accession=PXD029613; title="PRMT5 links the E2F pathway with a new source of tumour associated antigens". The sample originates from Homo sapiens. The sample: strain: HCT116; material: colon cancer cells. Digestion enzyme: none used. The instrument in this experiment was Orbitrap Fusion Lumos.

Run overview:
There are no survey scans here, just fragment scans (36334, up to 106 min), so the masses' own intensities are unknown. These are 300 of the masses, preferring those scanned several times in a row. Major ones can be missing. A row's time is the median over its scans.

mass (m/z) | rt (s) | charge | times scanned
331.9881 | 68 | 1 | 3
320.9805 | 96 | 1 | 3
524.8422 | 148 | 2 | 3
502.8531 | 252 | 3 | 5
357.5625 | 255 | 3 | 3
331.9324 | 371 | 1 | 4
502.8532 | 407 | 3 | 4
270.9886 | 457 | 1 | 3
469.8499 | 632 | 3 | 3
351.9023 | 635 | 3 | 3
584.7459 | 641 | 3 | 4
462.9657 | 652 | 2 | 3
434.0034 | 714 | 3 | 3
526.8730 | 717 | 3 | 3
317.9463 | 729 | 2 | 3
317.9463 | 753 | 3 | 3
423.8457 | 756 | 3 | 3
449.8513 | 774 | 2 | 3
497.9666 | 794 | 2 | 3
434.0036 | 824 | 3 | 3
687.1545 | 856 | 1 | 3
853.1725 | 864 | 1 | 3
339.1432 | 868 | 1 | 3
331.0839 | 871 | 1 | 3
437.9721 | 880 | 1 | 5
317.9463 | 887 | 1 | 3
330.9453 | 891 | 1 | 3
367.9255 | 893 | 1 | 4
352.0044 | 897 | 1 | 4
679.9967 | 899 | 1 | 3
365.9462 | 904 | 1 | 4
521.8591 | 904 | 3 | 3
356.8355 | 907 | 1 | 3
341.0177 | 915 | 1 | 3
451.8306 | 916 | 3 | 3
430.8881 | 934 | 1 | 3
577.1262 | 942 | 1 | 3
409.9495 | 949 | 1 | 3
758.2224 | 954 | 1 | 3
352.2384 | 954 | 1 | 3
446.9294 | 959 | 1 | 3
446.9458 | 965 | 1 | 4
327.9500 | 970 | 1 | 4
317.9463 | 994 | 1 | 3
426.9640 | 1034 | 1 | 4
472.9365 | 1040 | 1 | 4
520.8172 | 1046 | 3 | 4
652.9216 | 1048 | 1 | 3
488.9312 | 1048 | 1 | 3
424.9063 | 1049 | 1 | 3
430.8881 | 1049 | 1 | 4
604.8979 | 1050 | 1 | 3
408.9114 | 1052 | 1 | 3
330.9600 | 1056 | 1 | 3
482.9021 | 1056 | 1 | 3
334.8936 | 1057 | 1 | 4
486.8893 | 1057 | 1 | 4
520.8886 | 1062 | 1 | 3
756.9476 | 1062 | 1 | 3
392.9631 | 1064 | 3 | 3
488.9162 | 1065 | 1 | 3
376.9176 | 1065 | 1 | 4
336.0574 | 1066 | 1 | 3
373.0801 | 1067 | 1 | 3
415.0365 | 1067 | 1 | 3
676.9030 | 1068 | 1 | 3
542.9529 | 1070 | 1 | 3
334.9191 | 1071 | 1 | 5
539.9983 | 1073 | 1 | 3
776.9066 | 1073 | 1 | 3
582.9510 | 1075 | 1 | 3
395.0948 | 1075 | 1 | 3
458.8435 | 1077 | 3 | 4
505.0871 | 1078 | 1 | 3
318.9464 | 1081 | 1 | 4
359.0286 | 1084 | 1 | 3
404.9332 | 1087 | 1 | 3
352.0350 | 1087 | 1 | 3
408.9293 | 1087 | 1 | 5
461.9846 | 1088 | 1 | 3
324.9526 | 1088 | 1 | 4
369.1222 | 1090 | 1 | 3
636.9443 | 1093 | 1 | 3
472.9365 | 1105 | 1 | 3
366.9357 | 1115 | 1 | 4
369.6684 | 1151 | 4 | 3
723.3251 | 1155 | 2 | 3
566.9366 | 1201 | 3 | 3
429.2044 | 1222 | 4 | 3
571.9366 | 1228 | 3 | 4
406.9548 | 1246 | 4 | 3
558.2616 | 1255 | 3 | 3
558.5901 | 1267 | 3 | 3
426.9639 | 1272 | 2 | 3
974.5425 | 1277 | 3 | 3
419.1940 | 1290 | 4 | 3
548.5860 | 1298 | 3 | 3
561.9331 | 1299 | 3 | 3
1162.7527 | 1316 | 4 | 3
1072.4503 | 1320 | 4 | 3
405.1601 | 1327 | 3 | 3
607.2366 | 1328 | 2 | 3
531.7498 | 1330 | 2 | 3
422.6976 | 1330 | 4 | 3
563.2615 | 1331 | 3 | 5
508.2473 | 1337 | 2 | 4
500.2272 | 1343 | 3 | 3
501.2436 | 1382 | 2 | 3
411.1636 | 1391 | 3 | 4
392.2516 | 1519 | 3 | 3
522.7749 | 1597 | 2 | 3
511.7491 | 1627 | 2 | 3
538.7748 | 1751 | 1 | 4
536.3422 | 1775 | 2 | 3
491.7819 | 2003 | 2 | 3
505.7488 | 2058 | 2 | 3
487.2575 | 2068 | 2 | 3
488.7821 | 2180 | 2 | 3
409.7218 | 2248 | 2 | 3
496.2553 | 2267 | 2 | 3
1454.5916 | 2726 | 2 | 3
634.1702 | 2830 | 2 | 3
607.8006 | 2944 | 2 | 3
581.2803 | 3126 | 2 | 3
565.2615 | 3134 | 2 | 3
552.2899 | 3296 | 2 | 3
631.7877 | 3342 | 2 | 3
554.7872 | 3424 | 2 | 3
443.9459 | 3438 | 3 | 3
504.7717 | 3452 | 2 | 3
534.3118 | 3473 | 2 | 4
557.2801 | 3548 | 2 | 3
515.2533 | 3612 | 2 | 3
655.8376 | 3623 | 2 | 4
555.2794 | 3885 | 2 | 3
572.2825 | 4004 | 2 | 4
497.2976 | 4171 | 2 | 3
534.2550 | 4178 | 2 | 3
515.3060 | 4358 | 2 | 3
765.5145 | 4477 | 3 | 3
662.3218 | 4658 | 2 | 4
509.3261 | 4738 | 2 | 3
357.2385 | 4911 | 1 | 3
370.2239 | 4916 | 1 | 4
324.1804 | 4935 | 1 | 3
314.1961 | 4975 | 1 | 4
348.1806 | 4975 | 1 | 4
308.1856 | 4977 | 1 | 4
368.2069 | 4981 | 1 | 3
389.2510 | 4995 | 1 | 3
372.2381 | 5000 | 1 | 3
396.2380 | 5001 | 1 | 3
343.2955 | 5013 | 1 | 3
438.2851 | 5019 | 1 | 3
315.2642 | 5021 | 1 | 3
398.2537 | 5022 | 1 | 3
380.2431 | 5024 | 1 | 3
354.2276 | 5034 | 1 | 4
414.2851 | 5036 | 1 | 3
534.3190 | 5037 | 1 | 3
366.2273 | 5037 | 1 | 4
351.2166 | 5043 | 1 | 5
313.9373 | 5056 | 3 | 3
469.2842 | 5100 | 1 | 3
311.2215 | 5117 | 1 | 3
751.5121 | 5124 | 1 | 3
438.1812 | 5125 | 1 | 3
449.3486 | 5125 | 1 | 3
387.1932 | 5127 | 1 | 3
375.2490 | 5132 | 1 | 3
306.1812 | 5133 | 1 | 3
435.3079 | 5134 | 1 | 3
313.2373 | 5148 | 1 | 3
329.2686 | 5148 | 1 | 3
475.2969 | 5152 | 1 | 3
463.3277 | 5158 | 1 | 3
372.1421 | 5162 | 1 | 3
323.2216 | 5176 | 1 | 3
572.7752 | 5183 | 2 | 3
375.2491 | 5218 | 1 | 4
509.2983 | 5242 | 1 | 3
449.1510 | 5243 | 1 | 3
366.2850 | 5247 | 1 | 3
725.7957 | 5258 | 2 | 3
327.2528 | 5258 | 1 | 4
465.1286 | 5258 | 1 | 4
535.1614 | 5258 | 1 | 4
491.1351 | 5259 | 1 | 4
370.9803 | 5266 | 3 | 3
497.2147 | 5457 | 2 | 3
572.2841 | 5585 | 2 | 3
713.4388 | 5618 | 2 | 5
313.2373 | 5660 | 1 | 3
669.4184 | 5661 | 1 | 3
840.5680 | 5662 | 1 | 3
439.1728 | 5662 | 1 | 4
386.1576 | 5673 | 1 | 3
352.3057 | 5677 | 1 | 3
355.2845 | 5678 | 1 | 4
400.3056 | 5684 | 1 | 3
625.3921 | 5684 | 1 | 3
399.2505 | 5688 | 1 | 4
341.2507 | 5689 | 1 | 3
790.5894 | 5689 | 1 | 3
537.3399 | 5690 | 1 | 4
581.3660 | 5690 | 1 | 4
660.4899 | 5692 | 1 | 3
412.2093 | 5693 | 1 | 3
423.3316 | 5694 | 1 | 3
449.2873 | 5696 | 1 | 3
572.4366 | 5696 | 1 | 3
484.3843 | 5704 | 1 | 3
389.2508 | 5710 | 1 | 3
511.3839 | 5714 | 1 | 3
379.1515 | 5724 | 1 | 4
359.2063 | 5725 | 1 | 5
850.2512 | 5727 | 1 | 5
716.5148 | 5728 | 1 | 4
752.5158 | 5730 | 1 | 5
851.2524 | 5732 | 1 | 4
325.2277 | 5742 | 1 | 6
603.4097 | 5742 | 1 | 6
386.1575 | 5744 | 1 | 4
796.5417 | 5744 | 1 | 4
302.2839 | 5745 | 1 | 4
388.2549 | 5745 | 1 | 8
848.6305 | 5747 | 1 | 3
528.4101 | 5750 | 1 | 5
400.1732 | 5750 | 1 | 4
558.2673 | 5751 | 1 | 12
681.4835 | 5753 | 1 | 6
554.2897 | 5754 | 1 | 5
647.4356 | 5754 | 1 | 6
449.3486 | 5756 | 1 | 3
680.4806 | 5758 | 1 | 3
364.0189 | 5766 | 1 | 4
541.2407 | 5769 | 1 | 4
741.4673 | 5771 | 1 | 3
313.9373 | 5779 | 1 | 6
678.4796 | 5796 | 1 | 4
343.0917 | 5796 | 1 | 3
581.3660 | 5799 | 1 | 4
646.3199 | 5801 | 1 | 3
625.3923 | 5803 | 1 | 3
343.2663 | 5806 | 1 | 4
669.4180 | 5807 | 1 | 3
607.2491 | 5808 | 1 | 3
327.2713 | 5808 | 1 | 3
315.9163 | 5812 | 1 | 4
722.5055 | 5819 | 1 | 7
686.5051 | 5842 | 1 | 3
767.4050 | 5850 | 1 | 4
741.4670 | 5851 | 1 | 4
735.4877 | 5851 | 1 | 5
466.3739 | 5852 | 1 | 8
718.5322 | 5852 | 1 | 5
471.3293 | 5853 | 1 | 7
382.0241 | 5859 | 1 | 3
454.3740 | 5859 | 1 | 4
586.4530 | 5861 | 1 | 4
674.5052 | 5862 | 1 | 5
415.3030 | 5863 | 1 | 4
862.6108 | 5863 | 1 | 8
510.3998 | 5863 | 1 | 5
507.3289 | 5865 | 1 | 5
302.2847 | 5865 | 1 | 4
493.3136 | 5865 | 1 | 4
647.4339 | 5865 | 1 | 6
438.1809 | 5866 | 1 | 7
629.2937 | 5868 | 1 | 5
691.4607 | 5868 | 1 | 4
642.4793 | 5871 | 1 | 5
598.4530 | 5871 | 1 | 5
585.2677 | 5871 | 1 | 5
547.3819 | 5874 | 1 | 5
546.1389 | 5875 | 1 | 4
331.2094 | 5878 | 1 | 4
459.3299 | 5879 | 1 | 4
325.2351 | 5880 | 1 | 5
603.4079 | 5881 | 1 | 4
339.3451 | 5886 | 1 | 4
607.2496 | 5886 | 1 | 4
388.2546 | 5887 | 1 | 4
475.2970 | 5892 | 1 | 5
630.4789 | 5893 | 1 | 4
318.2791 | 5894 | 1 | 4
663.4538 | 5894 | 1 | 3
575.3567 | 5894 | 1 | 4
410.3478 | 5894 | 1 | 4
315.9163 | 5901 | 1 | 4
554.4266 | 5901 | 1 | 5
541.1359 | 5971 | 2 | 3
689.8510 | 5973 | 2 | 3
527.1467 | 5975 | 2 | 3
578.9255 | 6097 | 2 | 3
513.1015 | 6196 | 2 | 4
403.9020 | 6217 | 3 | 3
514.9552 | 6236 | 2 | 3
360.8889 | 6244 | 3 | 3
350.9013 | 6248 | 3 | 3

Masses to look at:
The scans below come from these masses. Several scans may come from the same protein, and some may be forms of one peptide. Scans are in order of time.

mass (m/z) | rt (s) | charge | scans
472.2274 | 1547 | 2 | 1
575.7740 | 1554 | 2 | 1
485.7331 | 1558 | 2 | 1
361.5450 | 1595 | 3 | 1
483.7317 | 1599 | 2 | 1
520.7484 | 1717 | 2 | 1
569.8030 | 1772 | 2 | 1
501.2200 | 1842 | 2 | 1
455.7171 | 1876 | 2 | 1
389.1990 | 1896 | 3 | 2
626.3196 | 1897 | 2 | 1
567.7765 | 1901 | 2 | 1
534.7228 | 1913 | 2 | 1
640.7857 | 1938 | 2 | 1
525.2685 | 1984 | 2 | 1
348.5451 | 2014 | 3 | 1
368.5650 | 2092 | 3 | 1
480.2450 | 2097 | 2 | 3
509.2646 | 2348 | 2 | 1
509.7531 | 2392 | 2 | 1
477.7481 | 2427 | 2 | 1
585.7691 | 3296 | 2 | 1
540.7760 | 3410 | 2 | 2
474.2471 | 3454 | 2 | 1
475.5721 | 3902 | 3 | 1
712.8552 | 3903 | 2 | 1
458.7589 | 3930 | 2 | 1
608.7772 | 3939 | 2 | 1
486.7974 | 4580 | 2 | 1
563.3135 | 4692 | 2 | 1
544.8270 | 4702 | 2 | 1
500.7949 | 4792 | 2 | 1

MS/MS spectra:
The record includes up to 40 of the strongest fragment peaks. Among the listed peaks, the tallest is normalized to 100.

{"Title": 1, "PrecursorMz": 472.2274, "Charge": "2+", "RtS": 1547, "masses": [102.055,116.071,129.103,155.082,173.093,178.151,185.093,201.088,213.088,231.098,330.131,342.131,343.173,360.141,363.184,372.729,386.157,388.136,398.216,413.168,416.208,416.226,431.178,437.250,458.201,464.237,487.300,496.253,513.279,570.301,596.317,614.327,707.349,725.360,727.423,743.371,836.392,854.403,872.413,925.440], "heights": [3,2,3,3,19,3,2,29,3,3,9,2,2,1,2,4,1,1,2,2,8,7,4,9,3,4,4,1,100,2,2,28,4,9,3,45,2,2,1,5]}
What it could be:
#1 AEETPGSRP - very high
Protein: Glycerol-3-phosphate acyltransferase 2, mitochondrial (GPAT2, Q6NUI2)
Fragment ions: imm E = 102.055; y1 = 116.071; int PG = 155.082; a2 = 173.093; b2 = 201.088; int ET-H2O = 213.088; int ET = 231.098; b3 = 330.131; int EET-H2O = 342.131; int EET = 360.141; y7-H2O++ = 363.184; y4-H2O = 398.216; b4-H2O = 413.168; y4 = 416.226; b4 = 431.178; y5-NH3 = 496.253; y5 = 513.279; y6-H2O = 596.317; y6 = 614.327; y7-H2O = 725.360; y7 = 743.371; y8-H2O = 854.403; y8 = 872.413

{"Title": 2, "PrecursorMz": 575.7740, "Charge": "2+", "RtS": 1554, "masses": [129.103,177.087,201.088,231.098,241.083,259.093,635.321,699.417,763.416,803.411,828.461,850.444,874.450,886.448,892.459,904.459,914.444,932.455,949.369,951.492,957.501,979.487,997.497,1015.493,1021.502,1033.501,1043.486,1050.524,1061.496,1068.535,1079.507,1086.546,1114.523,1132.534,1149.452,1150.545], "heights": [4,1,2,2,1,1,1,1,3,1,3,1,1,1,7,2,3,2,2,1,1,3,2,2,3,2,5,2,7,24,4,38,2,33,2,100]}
What it could be:
#1 EEEKRM[Oxidation]LEA - high
Protein: Mitotic spindle assembly checkpoint protein MAD1 (MAD1L1, Q9Y6D9)
Fragment ions: y2-H2O = 201.088; a2 = 231.098; b2-H2O = 241.083; b2 = 259.093; y5 = 635.321; y6-CH4SO = 699.417; y6 = 763.416; y7-CH4SO = 828.461; y7-H2O = 874.450; y7 = 892.459; a7 = 904.459; b7-H2O = 914.444; b7 = 932.455; y8-CH4SO = 957.501; b8-CH4SO = 997.497; y8 = 1021.502; a8 = 1033.501; b8-H2O = 1043.486; b8 = 1061.496; prec = 1150.545

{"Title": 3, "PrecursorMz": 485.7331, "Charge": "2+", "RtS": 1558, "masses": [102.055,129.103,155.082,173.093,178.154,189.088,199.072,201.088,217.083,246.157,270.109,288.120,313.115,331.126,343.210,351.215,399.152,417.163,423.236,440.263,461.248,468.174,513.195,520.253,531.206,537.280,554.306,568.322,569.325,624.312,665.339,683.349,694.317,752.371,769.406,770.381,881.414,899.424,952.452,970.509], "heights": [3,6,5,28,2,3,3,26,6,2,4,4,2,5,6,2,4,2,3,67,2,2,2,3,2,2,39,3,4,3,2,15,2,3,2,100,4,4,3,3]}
What it could be:
#1 AESENPPRA - very high
Protein: Nonsense-mediated mRNA decay factor SMG9 (SMG9, Q9H0W8)
Fragment ions: imm E = 102.055; a2 = 173.093; int ES-CO = 189.088; int ES-H2O = 199.072; b2 = 201.088; int ES = 217.083; y2 = 246.157; b3-H2O = 270.109; b3 = 288.120; int SEN-H2O = 313.115; int SEN = 331.126; y3 = 343.210; int PPR = 351.215; b4-H2O = 399.152; b4 = 417.163; y4-NH3 = 423.236; y4 = 440.263; b5-H2O = 513.195; b5 = 531.206; y5-NH3 = 537.280; y5 = 554.306; y6-H2O = 665.339; y6 = 683.349; y7-H2O = 752.371; y7 = 770.381; b8 = 881.414; y8 = 899.424

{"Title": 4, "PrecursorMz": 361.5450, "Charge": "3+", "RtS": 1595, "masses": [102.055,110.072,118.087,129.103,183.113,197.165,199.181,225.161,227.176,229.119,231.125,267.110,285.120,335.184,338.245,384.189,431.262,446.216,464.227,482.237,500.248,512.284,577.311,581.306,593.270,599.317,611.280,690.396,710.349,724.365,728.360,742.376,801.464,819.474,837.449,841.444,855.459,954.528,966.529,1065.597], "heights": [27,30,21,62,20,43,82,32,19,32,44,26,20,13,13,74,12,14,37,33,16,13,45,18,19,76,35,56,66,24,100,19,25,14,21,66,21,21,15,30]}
What it could be:
#1 KLIESKHEV - very high
Protein: Ubiquitin-conjugating enzyme E2 H (UBE2H, P62256)
Fragment ions: imm E = 102.055; imm H = 110.072; y1 = 118.087; int LI-CO = 199.181; b2-NH3 = 225.161; int LI = 227.176; y2-H2O = 229.119; int HE = 267.110; b3-NH3 = 338.245; y3 = 384.189; int ESKH = 482.237; y4 = 512.284; y5-H2O = 581.306; y5 = 599.317; y6-H2O = 710.349; y6 = 728.360; b7-NH3 = 819.474; y7 = 841.444; y8 = 954.528

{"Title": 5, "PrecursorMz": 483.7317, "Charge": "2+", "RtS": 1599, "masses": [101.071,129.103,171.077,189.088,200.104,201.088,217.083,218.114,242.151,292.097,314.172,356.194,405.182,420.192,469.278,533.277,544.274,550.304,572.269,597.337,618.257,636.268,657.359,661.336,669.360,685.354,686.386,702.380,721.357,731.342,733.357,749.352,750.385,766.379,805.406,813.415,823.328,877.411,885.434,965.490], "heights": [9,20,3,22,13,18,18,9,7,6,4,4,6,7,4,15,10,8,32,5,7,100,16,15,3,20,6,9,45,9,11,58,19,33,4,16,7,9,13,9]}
What it could be:
#1 SEKSGM[Oxidation]LQA - very high
Protein: Nucleoprotein TPR (TPR, P12270)
Fragment ions: imm Q = 101.071; a2 = 189.088; y2-H2O = 200.104; y2-NH3 = 201.088; b2 = 217.083; y2 = 218.114; int LQ = 242.151; int SGM[Oxidation] = 292.097; y3-NH3 = 314.172; int SGM[Oxidation]L = 405.182; int KSGM[Oxidation] = 420.192; b6-CH4SO = 572.269; b6-H2O = 618.257; b6 = 636.268; b7-CH4SO = 685.354; y7-CH4SO = 686.386; a7 = 721.357; b7-H2O = 731.342; y7-NH3 = 733.357; b7 = 749.352; y7 = 750.385; b8-CH4SO = 813.415; b8 = 877.411

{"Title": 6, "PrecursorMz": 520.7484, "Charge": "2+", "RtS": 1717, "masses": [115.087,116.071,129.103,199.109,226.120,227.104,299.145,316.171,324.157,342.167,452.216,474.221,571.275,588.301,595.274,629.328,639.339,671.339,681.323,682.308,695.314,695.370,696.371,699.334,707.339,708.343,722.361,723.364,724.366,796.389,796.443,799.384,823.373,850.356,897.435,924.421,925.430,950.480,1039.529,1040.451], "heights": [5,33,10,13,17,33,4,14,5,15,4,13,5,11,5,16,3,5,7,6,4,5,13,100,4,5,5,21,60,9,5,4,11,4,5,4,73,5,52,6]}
What it could be:
#1 KESEPQPEP - very high
Protein: Pinin (PNN, Q9H307)
Fragment ions: y1 = 116.071; int PQ = 226.120; y2-H2O = 227.104; y3-H2O = 324.157; y3 = 342.167; y4-H2O = 452.216; b4 = 474.221; b5 = 571.275; a6 = 671.339; b6-H2O = 681.323; b6-NH3 = 682.308; b6 = 699.334; b7 = 796.389; a8 = 897.435; b8 = 925.430

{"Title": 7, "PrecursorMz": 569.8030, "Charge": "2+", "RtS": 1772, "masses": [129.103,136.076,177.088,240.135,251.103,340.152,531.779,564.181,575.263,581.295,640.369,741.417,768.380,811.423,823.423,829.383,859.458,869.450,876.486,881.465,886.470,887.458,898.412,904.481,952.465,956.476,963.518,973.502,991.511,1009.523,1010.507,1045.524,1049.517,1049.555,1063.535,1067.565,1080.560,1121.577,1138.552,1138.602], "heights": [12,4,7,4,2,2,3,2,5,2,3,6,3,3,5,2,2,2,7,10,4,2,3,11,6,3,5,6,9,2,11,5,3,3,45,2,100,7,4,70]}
What it could be:
#1 KELEKSLEY - high
Protein: Enolase 4 (ENO4, A6NNW6)
Fragment ions: imm Y = 136.076; b2-H2O = 240.135; y6 = 768.380; y7 = 881.465; y8 = 1010.507; prec = 1138.602

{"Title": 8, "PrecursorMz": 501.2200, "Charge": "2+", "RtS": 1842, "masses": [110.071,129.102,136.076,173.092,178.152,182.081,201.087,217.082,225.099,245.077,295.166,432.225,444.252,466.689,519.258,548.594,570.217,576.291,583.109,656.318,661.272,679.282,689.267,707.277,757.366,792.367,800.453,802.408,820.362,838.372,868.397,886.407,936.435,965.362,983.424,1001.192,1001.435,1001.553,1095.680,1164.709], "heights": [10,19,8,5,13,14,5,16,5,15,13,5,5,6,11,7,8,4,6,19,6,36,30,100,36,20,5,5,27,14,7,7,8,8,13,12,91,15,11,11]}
What it could be:
#1 DETHSHIY - very high
Protein: Mitogen-activated protein kinase 6 (MAPK6, Q16659)
Fragment ions: imm H = 110.071; imm Y = 136.076; y1 = 182.081; a2 = 217.082; int HS = 225.099; b2 = 245.077; y2 = 295.166; y3 = 432.225; y4 = 519.258; b5 = 570.217; y5 = 656.318; a6 = 679.282; b6-H2O = 689.267; b6 = 707.277; y6 = 757.366; a7 = 792.367; b7 = 820.362; y7-H2O = 868.397; y7 = 886.407; prec = 1001.435

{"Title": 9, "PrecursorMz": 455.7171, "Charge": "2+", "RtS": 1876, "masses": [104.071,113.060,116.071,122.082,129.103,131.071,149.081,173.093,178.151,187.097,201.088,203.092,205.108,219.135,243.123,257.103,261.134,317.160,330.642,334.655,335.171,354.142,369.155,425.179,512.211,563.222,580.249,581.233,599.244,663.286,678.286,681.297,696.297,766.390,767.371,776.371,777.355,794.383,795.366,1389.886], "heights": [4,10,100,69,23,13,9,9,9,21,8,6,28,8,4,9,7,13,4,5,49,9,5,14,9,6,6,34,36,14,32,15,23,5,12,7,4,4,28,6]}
What it could be:
#1 SEHASSPVP - very high
Protein: SWI/SNF-related matrix-associated actin-dependent regulator of chromatin subfamily A member 4 (SMARCA4, P51532)
Fragment ions: y1 = 116.071; b3 = 354.142; b4 = 425.179; b5 = 512.211; b6-H2O = 581.233; b6 = 599.244; b7-H2O = 678.286; b7 = 696.297; a8 = 767.371; b8-H2O = 777.355; b8 = 795.366

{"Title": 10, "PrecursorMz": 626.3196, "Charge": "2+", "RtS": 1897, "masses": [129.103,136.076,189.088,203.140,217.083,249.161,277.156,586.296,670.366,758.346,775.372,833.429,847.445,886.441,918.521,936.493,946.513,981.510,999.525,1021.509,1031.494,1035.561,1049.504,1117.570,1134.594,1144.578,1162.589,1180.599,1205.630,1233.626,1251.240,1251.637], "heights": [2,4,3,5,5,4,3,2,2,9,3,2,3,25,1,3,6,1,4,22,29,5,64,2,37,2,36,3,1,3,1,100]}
What it could be:
#1 SEVNRGDKYIA - very high
Protein: Kinesin-1 heavy chain (KIF5B, P33176)
Fragment ions: imm Y = 136.076; a2 = 189.088; y2 = 203.140; b2 = 217.083; int YI-CO = 249.161; int YI = 277.156; b5 = 586.296; b7 = 758.346; b8 = 886.441; y8 = 936.493; a9 = 1021.509; b9-H2O = 1031.494; y9 = 1035.561; b9 = 1049.504; a10 = 1134.594; b10-H2O = 1144.578; b10 = 1162.589; prec = 1251.637

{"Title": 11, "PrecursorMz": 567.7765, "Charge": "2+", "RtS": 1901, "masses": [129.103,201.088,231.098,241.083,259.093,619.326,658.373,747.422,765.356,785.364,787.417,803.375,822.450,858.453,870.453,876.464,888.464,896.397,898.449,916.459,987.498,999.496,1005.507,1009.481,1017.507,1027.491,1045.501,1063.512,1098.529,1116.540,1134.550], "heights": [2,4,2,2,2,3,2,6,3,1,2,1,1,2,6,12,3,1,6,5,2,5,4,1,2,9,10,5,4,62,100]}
Relative to scan 2, this peptide measures about 15.99 Da lighter. The peaks in common include scan 2's b2. Shifted by that mass: scan 2's b7 to 916.459, b8 to 1045.501, y5 to 619.326, y6 to 747.422, y7 to 876.464.
What it could be:
#1 EEEKRMLEA - very high
Protein: Mitotic spindle assembly checkpoint protein MAD1 (MAD1L1, Q9Y6D9)
Fragment ions: y2-H2O = 201.088; a2 = 231.098; b2-H2O = 241.083; b2 = 259.093; y5 = 619.326; y6 = 747.422; b6-H2O = 785.364; b6 = 803.375; y7-H2O = 858.453; y7 = 876.464; a7 = 888.464; b7-H2O = 898.449; b7 = 916.459; y8-H2O = 987.498; y8 = 1005.507; a8 = 1017.507; b8-H2O = 1027.491; b8 = 1045.501; prec = 1134.550

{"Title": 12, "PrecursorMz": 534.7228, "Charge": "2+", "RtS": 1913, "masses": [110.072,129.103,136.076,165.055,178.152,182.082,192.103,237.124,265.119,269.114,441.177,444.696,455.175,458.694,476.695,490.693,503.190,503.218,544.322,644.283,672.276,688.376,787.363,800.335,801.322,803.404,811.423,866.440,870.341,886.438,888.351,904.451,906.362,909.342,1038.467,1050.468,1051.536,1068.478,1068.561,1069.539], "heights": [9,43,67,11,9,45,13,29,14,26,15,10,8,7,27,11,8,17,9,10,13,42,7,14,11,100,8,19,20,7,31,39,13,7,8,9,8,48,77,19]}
What it could be:
#1 AADHNYQSY - high
Protein: FH1/FH2 domain-containing protein 1 (FHOD1, Q9Y613)
Fragment ions: imm H = 110.072; imm Y = 136.076; y1 = 182.082; y2 = 269.114; y7-NH3++ = 455.175; y8-NH3++ = 490.693; a6 = 644.283; b6 = 672.276; b7 = 800.335; b8-NH3 = 870.341; y7-NH3 = 909.342
Probable co-eluting peptide: YTDGSQQRL/2 at m/z 534.26, with b2 = 265.119; y4 = 544.322; y6 = 688.376; y7 = 803.404; y8 = 904.451

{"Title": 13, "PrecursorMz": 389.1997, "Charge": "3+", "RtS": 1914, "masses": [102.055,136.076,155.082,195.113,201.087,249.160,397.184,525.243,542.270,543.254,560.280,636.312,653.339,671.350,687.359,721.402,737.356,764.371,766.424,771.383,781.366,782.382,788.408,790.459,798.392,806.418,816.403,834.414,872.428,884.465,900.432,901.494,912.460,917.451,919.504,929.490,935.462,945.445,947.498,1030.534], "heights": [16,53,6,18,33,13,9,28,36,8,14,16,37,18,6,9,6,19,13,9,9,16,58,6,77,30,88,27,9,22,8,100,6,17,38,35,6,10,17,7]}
What it could be:
#1 EERQKYLEA - very high
Protein: Obg-like ATPase 1 (OLA1, Q9NTK5)
Fragment ions: a1 = 102.055; imm Y = 136.076; y2-H2O = 201.087; b3-H2O = 397.184; b4-H2O = 525.243; b4 = 543.254; b5-H2O = 653.339; b5 = 671.350; a6 = 806.418; b6-H2O = 816.403; b6 = 834.414; a7 = 919.504; b7-H2O = 929.490; b7 = 947.498

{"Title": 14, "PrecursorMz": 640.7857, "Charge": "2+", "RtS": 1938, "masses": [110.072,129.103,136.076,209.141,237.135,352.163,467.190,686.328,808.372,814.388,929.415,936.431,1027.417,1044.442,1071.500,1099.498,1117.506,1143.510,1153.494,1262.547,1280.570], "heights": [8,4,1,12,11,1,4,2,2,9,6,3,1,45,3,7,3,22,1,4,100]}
What it could be:
#1 HVDDQGRQYY - very high
Protein: Rho GTPase-activating protein 12 (ARHGAP12, Q8IWW6)
Fragment ions: imm H = 110.072; imm Y = 136.076; a2 = 209.141; b2 = 237.135; b3 = 352.163; b4 = 467.190; y5 = 686.328; b7 = 808.372; y6 = 814.388; y7 = 929.415; b8 = 936.431; y8-NH3 = 1027.417; y8 = 1044.442; a9 = 1071.500; b9 = 1099.498; y9 = 1143.510; prec = 1280.570

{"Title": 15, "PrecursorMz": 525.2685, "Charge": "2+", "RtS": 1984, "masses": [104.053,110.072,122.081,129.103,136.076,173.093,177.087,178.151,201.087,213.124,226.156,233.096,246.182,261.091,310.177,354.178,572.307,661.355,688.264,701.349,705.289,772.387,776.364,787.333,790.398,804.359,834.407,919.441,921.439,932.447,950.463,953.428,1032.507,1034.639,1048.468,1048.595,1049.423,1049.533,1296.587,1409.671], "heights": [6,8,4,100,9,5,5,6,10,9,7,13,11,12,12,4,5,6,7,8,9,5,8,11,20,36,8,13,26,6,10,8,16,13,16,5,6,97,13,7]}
What it could be:
#1 KSDEMNVKV - very high
Protein: Myosin light polypeptide 6 (MYL6, P60660)
Fragment ions: imm M = 104.053; y2 = 246.182; b6-NH3 = 688.264; b6 = 705.289; a7 = 776.364; b7-NH3 = 787.333; b7 = 804.359; y7 = 834.407; y8 = 921.439; b8 = 932.447; prec = 1049.533

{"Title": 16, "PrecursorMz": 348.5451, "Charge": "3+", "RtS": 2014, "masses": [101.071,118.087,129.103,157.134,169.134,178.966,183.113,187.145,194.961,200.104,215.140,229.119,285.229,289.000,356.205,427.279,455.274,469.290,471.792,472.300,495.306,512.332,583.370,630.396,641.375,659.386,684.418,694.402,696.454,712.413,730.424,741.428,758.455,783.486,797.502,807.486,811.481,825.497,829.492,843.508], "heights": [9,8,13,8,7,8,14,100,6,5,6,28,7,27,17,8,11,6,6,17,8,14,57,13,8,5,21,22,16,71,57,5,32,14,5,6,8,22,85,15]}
What it could be:
#1 TLAQRVKEV - very high
Protein: Lipid droplet-regulating VLDL assembly factor AUP1 (AUP1, Q9Y679)
Fragment ions: imm Q = 101.071; y1 = 118.087; a2 = 187.145; b2 = 215.140; y2-H2O = 229.119; int AQR = 356.205; int AQRV = 455.274; int LAQR = 469.290; y8++ = 471.792; int QRVK = 512.332; y5 = 630.396; y6-NH3 = 741.428; y6 = 758.455; b7 = 797.502; y7-H2O = 811.481; y7 = 829.492

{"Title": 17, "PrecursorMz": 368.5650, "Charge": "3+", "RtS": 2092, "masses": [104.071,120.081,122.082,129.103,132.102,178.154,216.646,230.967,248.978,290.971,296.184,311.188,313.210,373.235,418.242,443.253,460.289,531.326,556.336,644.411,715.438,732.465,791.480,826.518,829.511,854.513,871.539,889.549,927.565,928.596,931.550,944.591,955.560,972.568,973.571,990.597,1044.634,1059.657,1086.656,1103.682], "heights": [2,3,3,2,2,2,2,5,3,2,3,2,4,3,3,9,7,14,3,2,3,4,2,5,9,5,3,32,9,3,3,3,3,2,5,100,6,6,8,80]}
What it could be:
#1 RRFLAARTL - very high
Protein: Protein-lysine N-methyltransferase EEF2KMT (EEF2KMT, Q96G04)
Fragment ions: imm F = 120.081; y1 = 132.102; b2-NH3 = 296.184; b2 = 313.210; b3-NH3 = 443.253; y4 = 460.289; y5 = 531.326; b4-NH3 = 556.336; b6 = 715.438; y7 = 791.480; b7-NH3 = 854.513; b7 = 871.539; b8-NH3 = 955.560; prec = 1103.682

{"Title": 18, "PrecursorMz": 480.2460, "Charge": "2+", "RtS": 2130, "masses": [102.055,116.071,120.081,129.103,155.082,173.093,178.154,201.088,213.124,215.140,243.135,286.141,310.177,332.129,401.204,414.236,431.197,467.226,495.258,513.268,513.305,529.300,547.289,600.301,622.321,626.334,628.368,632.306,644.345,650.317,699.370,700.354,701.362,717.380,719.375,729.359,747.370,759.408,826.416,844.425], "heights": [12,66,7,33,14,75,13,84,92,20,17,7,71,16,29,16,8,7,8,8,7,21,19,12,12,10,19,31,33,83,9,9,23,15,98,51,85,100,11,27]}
What it could be:
#1 AEMVKPSTP - very high
Protein: Nonsense-mediated mRNA decay factor SMG9 (SMG9, Q9H0W8)
Fragment ions: imm E = 102.055; y1 = 116.071; a2 = 173.093; b2 = 201.088; y3-H2O = 286.141; b3 = 332.129; y4 = 401.204; int KPST = 414.236; b4 = 431.197; y5 = 529.300; y6 = 628.368; y7 = 759.408; b8-H2O = 826.416; b8 = 844.425

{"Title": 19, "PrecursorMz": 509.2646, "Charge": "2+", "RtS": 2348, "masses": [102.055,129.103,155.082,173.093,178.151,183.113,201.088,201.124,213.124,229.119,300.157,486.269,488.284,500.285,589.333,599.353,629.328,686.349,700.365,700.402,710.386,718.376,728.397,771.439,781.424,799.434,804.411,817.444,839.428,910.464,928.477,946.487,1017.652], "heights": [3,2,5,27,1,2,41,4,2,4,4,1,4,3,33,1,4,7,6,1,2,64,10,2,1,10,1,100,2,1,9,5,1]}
What it could be:
#1 AEVETRIEA - very high
Protein: Exocyst complex component 2 (EXOC2, Q96KP1)
Fragment ions: imm E = 102.055; a2 = 173.093; b2 = 201.088; int EV-CO = 201.124; int EV = 229.119; b3 = 300.157; int VETR = 486.269; y4 = 488.284; int ETRI = 500.285; y5 = 589.333; b6 = 686.349; y6-H2O = 700.365; y6 = 718.376; a7 = 771.439; b7-H2O = 781.424; b7 = 799.434; y7 = 817.444; b8-H2O = 910.464; b8 = 928.477; y8 = 946.487

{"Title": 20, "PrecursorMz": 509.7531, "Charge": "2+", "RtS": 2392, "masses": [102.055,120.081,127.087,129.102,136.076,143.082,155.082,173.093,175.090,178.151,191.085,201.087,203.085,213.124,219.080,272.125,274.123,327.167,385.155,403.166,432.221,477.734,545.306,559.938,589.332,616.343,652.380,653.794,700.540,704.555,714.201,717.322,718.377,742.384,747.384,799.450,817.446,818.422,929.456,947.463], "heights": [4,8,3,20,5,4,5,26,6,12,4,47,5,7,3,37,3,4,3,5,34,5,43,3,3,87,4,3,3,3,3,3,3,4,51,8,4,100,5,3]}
What it could be:
#1 AEAMALGREA - very high
Protein: DNA polymerase delta catalytic subunit (POLD1, P28340)
Fragment ions: imm E = 102.055; a2 = 173.093; int AM-CO = 175.090; b2 = 201.087; int AM = 203.085; b3 = 272.125; int AMA = 274.123; b4-H2O = 385.155; b4 = 403.166; y4 = 432.221; y5 = 545.306; y6 = 616.343; y7 = 747.384; y8 = 818.422; b9 = 929.456; y9 = 947.463

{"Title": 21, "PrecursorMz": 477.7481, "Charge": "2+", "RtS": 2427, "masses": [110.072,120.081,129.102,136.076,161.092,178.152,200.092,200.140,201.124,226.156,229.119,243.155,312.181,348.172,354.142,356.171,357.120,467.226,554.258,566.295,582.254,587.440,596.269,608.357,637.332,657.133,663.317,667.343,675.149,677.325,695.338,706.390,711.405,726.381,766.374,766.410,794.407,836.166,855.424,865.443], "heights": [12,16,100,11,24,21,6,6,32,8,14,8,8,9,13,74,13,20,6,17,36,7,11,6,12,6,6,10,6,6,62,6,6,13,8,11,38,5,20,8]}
What it could be:
#1 VETDHIVAA - very high
Protein: Apoptosis-inducing factor 1, mitochondrial (AIFM1, O95831)
Fragment ions: imm H = 110.072; y2 = 161.092; a2 = 201.124; b2 = 229.119; b6++ = 348.172; int TDH = 354.142; int TDHI = 467.226; a5 = 554.258; b5 = 582.254; a6 = 667.343; b6-H2O = 677.325; b6 = 695.338; y7 = 726.381; a7 = 766.410; b7 = 794.407; y8 = 855.424; b8 = 865.443

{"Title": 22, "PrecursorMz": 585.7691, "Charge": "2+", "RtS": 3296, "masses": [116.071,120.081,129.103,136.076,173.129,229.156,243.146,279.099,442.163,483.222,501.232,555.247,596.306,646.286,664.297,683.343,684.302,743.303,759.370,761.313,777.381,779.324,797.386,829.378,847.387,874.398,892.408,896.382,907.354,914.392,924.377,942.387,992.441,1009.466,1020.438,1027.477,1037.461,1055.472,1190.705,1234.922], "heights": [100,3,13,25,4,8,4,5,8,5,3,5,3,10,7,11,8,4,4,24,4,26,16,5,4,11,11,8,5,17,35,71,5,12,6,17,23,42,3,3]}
What it could be:
#1 EENKYDYLP - very high
Protein: UDP-sugar transporter protein SLC35A5 (SLC35A5, Q9BS91)
Fragment ions: y1 = 116.071; imm Y = 136.076; y2 = 229.156; int NK = 243.146; int YD = 279.099; int YDY = 442.163; b4-H2O = 483.222; b4 = 501.232; int YDYL = 555.247; b5-H2O = 646.286; b5 = 664.297; b6-H2O = 761.313; b6 = 779.324; a7 = 914.392; b7-H2O = 924.377; b7 = 942.387; a8 = 1027.477; b8-H2O = 1037.461; b8 = 1055.472

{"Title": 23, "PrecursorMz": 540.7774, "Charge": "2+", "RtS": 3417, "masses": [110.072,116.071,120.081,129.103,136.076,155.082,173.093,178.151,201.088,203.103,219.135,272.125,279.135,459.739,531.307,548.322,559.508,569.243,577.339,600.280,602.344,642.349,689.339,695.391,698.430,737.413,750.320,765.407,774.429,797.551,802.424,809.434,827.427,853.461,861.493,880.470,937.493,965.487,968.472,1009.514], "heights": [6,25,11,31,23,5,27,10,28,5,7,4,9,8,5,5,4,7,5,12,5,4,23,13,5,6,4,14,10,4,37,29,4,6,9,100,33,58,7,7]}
What it could be:
#1 AEANFRIYP - very high
Protein: Homeobox protein Hox-A7 (HOXA7, P31268)
Fragment ions: y1 = 116.071; imm F = 120.081; imm Y = 136.076; a2 = 173.093; b2 = 201.088; b3 = 272.125; y2 = 279.135; int NFRI = 531.307; y4 = 548.322; b6 = 689.339; y5 = 695.391; a7 = 774.429; b7 = 802.424; y6 = 809.434; y7 = 880.470; a8 = 937.493; b8 = 965.487; y8 = 1009.514

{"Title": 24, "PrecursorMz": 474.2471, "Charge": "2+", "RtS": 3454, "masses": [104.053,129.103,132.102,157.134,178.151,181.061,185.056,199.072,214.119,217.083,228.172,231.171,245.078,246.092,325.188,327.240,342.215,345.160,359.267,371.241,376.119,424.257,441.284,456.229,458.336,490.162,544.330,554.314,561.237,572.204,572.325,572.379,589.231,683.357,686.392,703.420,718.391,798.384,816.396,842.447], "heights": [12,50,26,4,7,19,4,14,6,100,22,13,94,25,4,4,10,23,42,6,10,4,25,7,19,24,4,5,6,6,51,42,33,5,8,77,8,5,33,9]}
What it could be:
#1 DEMNVKVL - very high
Protein: Myosin light polypeptide 6 (MYL6, P60660)
Fragment ions: imm M = 104.053; y1 = 132.102; int NV = 214.119; a2 = 217.083; int VK = 228.172; y2 = 231.171; b2 = 245.078; int MN = 246.092; int VKV = 327.240; int NVK = 342.215; int MNV = 345.160; y3 = 359.267; b3 = 376.119; int NVKV = 441.284; y4 = 458.336; b4 = 490.162; a5 = 561.237; b5-NH3 = 572.204; y5 = 572.379; b5 = 589.231; y6-NH3 = 686.392; y6 = 703.420; b7-H2O = 798.384; b7 = 816.396

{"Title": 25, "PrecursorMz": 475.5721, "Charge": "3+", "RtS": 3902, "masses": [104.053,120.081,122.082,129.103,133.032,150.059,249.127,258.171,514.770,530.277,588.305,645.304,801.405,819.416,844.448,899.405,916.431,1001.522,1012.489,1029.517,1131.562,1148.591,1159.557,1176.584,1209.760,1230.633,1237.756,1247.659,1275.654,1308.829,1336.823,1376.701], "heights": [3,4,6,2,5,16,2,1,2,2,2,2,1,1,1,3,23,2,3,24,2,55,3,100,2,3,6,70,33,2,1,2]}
What it could be:
#1 RMLEDRDLFVM - very high
Protein: Eukaryotic translation initiation factor 3 subunit A (EIF3A, Q14152)
Fragment ions: imm M = 104.053; imm F = 120.081; y1 = 150.059; y2 = 249.127; b4 = 530.277; b5 = 645.304; b6 = 801.405; b7-NH3 = 899.405; b7 = 916.431; a8 = 1001.522; b8-NH3 = 1012.489; b8 = 1029.517; a9 = 1148.591; b9-NH3 = 1159.557; b9 = 1176.584; a10 = 1247.659; b10 = 1275.654

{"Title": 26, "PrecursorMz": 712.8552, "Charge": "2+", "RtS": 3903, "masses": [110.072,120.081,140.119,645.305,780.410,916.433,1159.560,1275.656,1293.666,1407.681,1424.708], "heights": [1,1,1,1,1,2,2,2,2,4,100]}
Same neutral mass as scan 25, in a different charge state and at about the same time. Recurring here: scan 25's b5, b7 and b10.
What it could be:
#1 RMLEDRDLFVM - high
Protein: Eukaryotic translation initiation factor 3 subunit A (EIF3A, Q14152)
Fragment ions: imm F = 120.081; b5 = 645.305; y6 = 780.410; b7 = 916.433; b9-NH3 = 1159.560; b10 = 1275.656; prec = 1424.708

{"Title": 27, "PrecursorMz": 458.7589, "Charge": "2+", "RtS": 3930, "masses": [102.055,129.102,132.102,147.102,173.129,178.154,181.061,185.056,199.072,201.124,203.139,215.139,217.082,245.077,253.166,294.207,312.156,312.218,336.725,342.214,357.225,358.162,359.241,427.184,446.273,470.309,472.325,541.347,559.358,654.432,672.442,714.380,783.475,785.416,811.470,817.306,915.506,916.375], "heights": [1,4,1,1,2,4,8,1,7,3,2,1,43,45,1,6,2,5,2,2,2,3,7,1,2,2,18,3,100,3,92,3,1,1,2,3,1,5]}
What it could be:
#1 DELSLRAL - very high
Protein: Ubiquitin-like protein 7 (UBL7, Q96S82)
Fragment ions: imm E = 102.055; y1 = 132.102; int LS-CO = 173.129; int LS = 201.124; y2 = 203.139; a2 = 217.082; b2 = 245.077; y6++ = 336.725; y3-NH3 = 342.214; int SLR = 357.225; b3 = 358.162; y3 = 359.241; b4-H2O = 427.184; int LSLR = 470.309; y4 = 472.325; y5-H2O = 541.347; y5 = 559.358; y6-H2O = 654.432; y6 = 672.442; b6 = 714.380; y7-H2O = 783.475; b7 = 785.416

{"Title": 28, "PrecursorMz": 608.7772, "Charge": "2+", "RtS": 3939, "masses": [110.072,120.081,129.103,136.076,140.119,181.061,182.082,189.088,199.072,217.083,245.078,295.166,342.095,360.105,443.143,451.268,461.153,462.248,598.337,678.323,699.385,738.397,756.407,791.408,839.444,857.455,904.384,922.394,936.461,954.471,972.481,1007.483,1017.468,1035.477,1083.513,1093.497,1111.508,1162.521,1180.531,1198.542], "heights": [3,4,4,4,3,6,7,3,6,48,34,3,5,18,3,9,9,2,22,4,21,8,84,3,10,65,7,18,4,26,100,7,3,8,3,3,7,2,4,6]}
What it could be:
#1 DEDTGTFRIY - very high
Protein: RNA-binding protein FXR1 (FXR1, P51114)
Fragment ions: imm F = 120.081; imm Y = 136.076; y1 = 182.082; a2 = 217.083; b2 = 245.078; y2 = 295.166; b3-H2O = 342.095; b3 = 360.105; b4-H2O = 443.143; y3 = 451.268; b4 = 461.153; int GTFR = 462.248; y4 = 598.337; y5 = 699.385; y6-H2O = 738.397; y6 = 756.407; y7-H2O = 839.444; y7 = 857.455; b8-H2O = 904.384; b8 = 922.394; y8-H2O = 954.471; y8 = 972.481; a9 = 1007.483; b9-H2O = 1017.468; b9 = 1035.477; y9-H2O = 1083.513

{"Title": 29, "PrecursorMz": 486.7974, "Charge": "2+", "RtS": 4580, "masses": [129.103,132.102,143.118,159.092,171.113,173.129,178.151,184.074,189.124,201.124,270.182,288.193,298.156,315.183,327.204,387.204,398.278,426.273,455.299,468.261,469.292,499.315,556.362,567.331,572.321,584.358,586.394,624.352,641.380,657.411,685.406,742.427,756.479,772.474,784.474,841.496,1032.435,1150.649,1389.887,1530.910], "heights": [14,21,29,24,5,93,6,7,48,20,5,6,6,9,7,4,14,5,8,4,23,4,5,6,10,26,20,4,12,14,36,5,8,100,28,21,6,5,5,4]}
What it could be:
#1 SLWKGLVGI - very high
Protein: ER membrane protein complex subunit 5 (MMGT1, Q8N4V1)
Fragment ions: y1 = 132.102; imm W = 159.092; y2-H2O = 171.113; a2 = 173.129; y2 = 189.124; b2 = 201.124; y3-H2O = 270.182; y3 = 288.193; int WK = 315.183; int GLVG = 327.204; b3 = 387.204; int KGLV = 398.278; b5 = 572.321; y6 = 586.394; a6 = 657.411; b6 = 685.406; a7 = 756.479; y7 = 772.474; b7 = 784.474; b8 = 841.496

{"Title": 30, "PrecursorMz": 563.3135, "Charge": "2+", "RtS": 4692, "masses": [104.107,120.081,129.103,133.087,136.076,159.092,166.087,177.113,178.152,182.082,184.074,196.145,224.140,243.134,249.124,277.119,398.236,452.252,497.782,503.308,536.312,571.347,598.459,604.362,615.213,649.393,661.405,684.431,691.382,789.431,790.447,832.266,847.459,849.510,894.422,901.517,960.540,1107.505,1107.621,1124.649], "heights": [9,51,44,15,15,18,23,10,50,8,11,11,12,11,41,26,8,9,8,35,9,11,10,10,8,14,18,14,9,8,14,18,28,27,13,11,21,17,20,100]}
What it could be:
#1 FETVLKEIF - very high
Protein: Ras-related protein Rab-25 (RAB25, P57735)
Fragment ions: imm F = 120.081; y1 = 166.087; a2 = 249.124; b2 = 277.119; y4 = 536.312; y5 = 649.393; b7 = 847.459; y7 = 849.510; b8 = 960.540

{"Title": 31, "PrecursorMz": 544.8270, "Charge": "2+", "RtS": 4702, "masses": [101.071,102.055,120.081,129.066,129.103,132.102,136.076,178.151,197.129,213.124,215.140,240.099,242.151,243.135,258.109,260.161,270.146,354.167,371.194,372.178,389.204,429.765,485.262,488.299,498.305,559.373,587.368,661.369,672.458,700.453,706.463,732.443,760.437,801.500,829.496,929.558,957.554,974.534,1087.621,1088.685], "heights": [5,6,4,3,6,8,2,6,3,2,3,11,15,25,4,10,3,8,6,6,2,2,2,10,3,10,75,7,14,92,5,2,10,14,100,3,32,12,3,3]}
What it could be:
#1 RLFAVLEQL - very high
Protein: WD repeat-containing protein WRAP73 (WRAP73, Q9P2S5)
Fragment ions: imm Q = 101.071; imm E = 102.055; imm F = 120.081; y1 = 132.102; int EQ-H2O = 240.099; y2-H2O = 242.151; y2-NH3 = 243.135; int EQ = 258.109; y2 = 260.161; y3-H2O = 371.194; y3-NH3 = 372.178; y3 = 389.204; y4-NH3 = 485.262; b4 = 488.299; a5 = 559.373; b5 = 587.368; a6 = 672.458; b6 = 700.453; a7 = 801.500; b7 = 829.496; a8 = 929.558; b8 = 957.554

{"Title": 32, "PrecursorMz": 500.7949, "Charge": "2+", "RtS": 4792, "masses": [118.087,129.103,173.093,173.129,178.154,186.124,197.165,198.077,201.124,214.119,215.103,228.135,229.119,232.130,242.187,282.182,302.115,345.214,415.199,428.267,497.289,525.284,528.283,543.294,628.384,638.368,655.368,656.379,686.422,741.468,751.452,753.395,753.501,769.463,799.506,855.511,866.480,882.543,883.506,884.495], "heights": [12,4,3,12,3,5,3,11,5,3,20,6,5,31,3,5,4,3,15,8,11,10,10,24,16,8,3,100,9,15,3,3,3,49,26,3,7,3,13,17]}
What it could be:
#1 KLWDIINV - very high
Protein: Inactive hydroxysteroid dehydrogenase-like protein 1 (HSDL1, Q3SXM5)
Fragment ions: y1 = 118.087; int DI-CO = 201.124; y2-H2O = 214.119; y2-NH3 = 215.103; int IN = 228.135; int DI = 229.119; y2 = 232.130; b2 = 242.187; int WD = 302.115; y3 = 345.214; int LWD = 415.199; b3 = 428.267; b4-H2O = 525.284; int LWDI = 528.283; b4 = 543.294; a5 = 628.384; b5-H2O = 638.368; b5 = 656.379; a6 = 741.468; b6-H2O = 751.452; b6 = 769.463; a7 = 855.511; b7-NH3 = 866.480; b7 = 883.506

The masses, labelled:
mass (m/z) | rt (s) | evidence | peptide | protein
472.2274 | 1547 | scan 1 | AEETPGSRP | GPAT2
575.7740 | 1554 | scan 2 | EEEKRM[Oxidation]LEA | MAD1L1
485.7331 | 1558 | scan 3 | AESENPPRA | SMG9
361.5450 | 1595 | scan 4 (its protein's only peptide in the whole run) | KLIESKHEV | UBE2H (rests on one peptide)
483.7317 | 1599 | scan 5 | SEKSGM[Oxidation]LQA | TPR
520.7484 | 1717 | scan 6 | KESEPQPEP | PNN
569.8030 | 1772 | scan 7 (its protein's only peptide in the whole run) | KELEKSLEY | ENO4 (rests on one peptide)
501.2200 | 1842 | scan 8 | DETHSHIY | MAPK6
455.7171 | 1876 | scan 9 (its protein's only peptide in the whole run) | SEHASSPVP | SMARCA4 (rests on one peptide)
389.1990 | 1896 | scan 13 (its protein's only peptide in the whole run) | EERQKYLEA | OLA1 (rests on one peptide)
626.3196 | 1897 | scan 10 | SEVNRGDKYIA | KIF5B
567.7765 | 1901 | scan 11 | EEEKRMLEA | MAD1L1
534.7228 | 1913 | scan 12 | AADHNYQSY | FHOD1
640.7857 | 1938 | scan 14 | HVDDQGRQYY | ARHGAP12
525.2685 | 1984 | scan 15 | KSDEMNVKV | MYL6
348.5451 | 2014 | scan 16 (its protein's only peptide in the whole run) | TLAQRVKEV | AUP1 (rests on one peptide)
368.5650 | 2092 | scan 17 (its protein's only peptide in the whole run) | RRFLAARTL | EEF2KMT (rests on one peptide)
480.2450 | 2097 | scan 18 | AEMVKPSTP | SMG9
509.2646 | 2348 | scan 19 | AEVETRIEA | EXOC2
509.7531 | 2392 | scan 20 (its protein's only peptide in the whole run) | AEAMALGREA | POLD1 (rests on one peptide)
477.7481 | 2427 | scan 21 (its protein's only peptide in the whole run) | VETDHIVAA | AIFM1 (rests on one peptide)
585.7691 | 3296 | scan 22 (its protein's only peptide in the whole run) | EENKYDYLP | SLC35A5 (rests on one peptide)
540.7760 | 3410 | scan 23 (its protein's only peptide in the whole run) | AEANFRIYP | HOXA7 (rests on one peptide)
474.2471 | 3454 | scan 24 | DEMNVKVL | MYL6
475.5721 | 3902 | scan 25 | RMLEDRDLFVM | EIF3A
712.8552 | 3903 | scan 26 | RMLEDRDLFVM | EIF3A
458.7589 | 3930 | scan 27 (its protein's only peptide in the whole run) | DELSLRAL | UBL7 (rests on one peptide)
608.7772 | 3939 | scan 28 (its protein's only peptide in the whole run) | DEDTGTFRIY | FXR1 (rests on one peptide)
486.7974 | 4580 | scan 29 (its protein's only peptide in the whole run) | SLWKGLVGI | MMGT1 (rests on one peptide)
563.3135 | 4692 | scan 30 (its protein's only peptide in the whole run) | FETVLKEIF | RAB25 (rests on one peptide)
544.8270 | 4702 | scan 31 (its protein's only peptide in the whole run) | RLFAVLEQL | WRAP73 (rests on one peptide)
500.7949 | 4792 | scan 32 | KLWDIINV | HSDL1

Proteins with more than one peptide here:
- Scans 3 and 18: 2 peptides of Nonsense-mediated mRNA decay factor SMG9 (SMG9, Q9H0W8). These scans cover residues 337-345 and 438-446 of its 520 residues.
- Scans 15 and 24: 2 peptides of Myosin light polypeptide 6 (MYL6, P60660). These scans cover residues 56-65 of its 151 residues.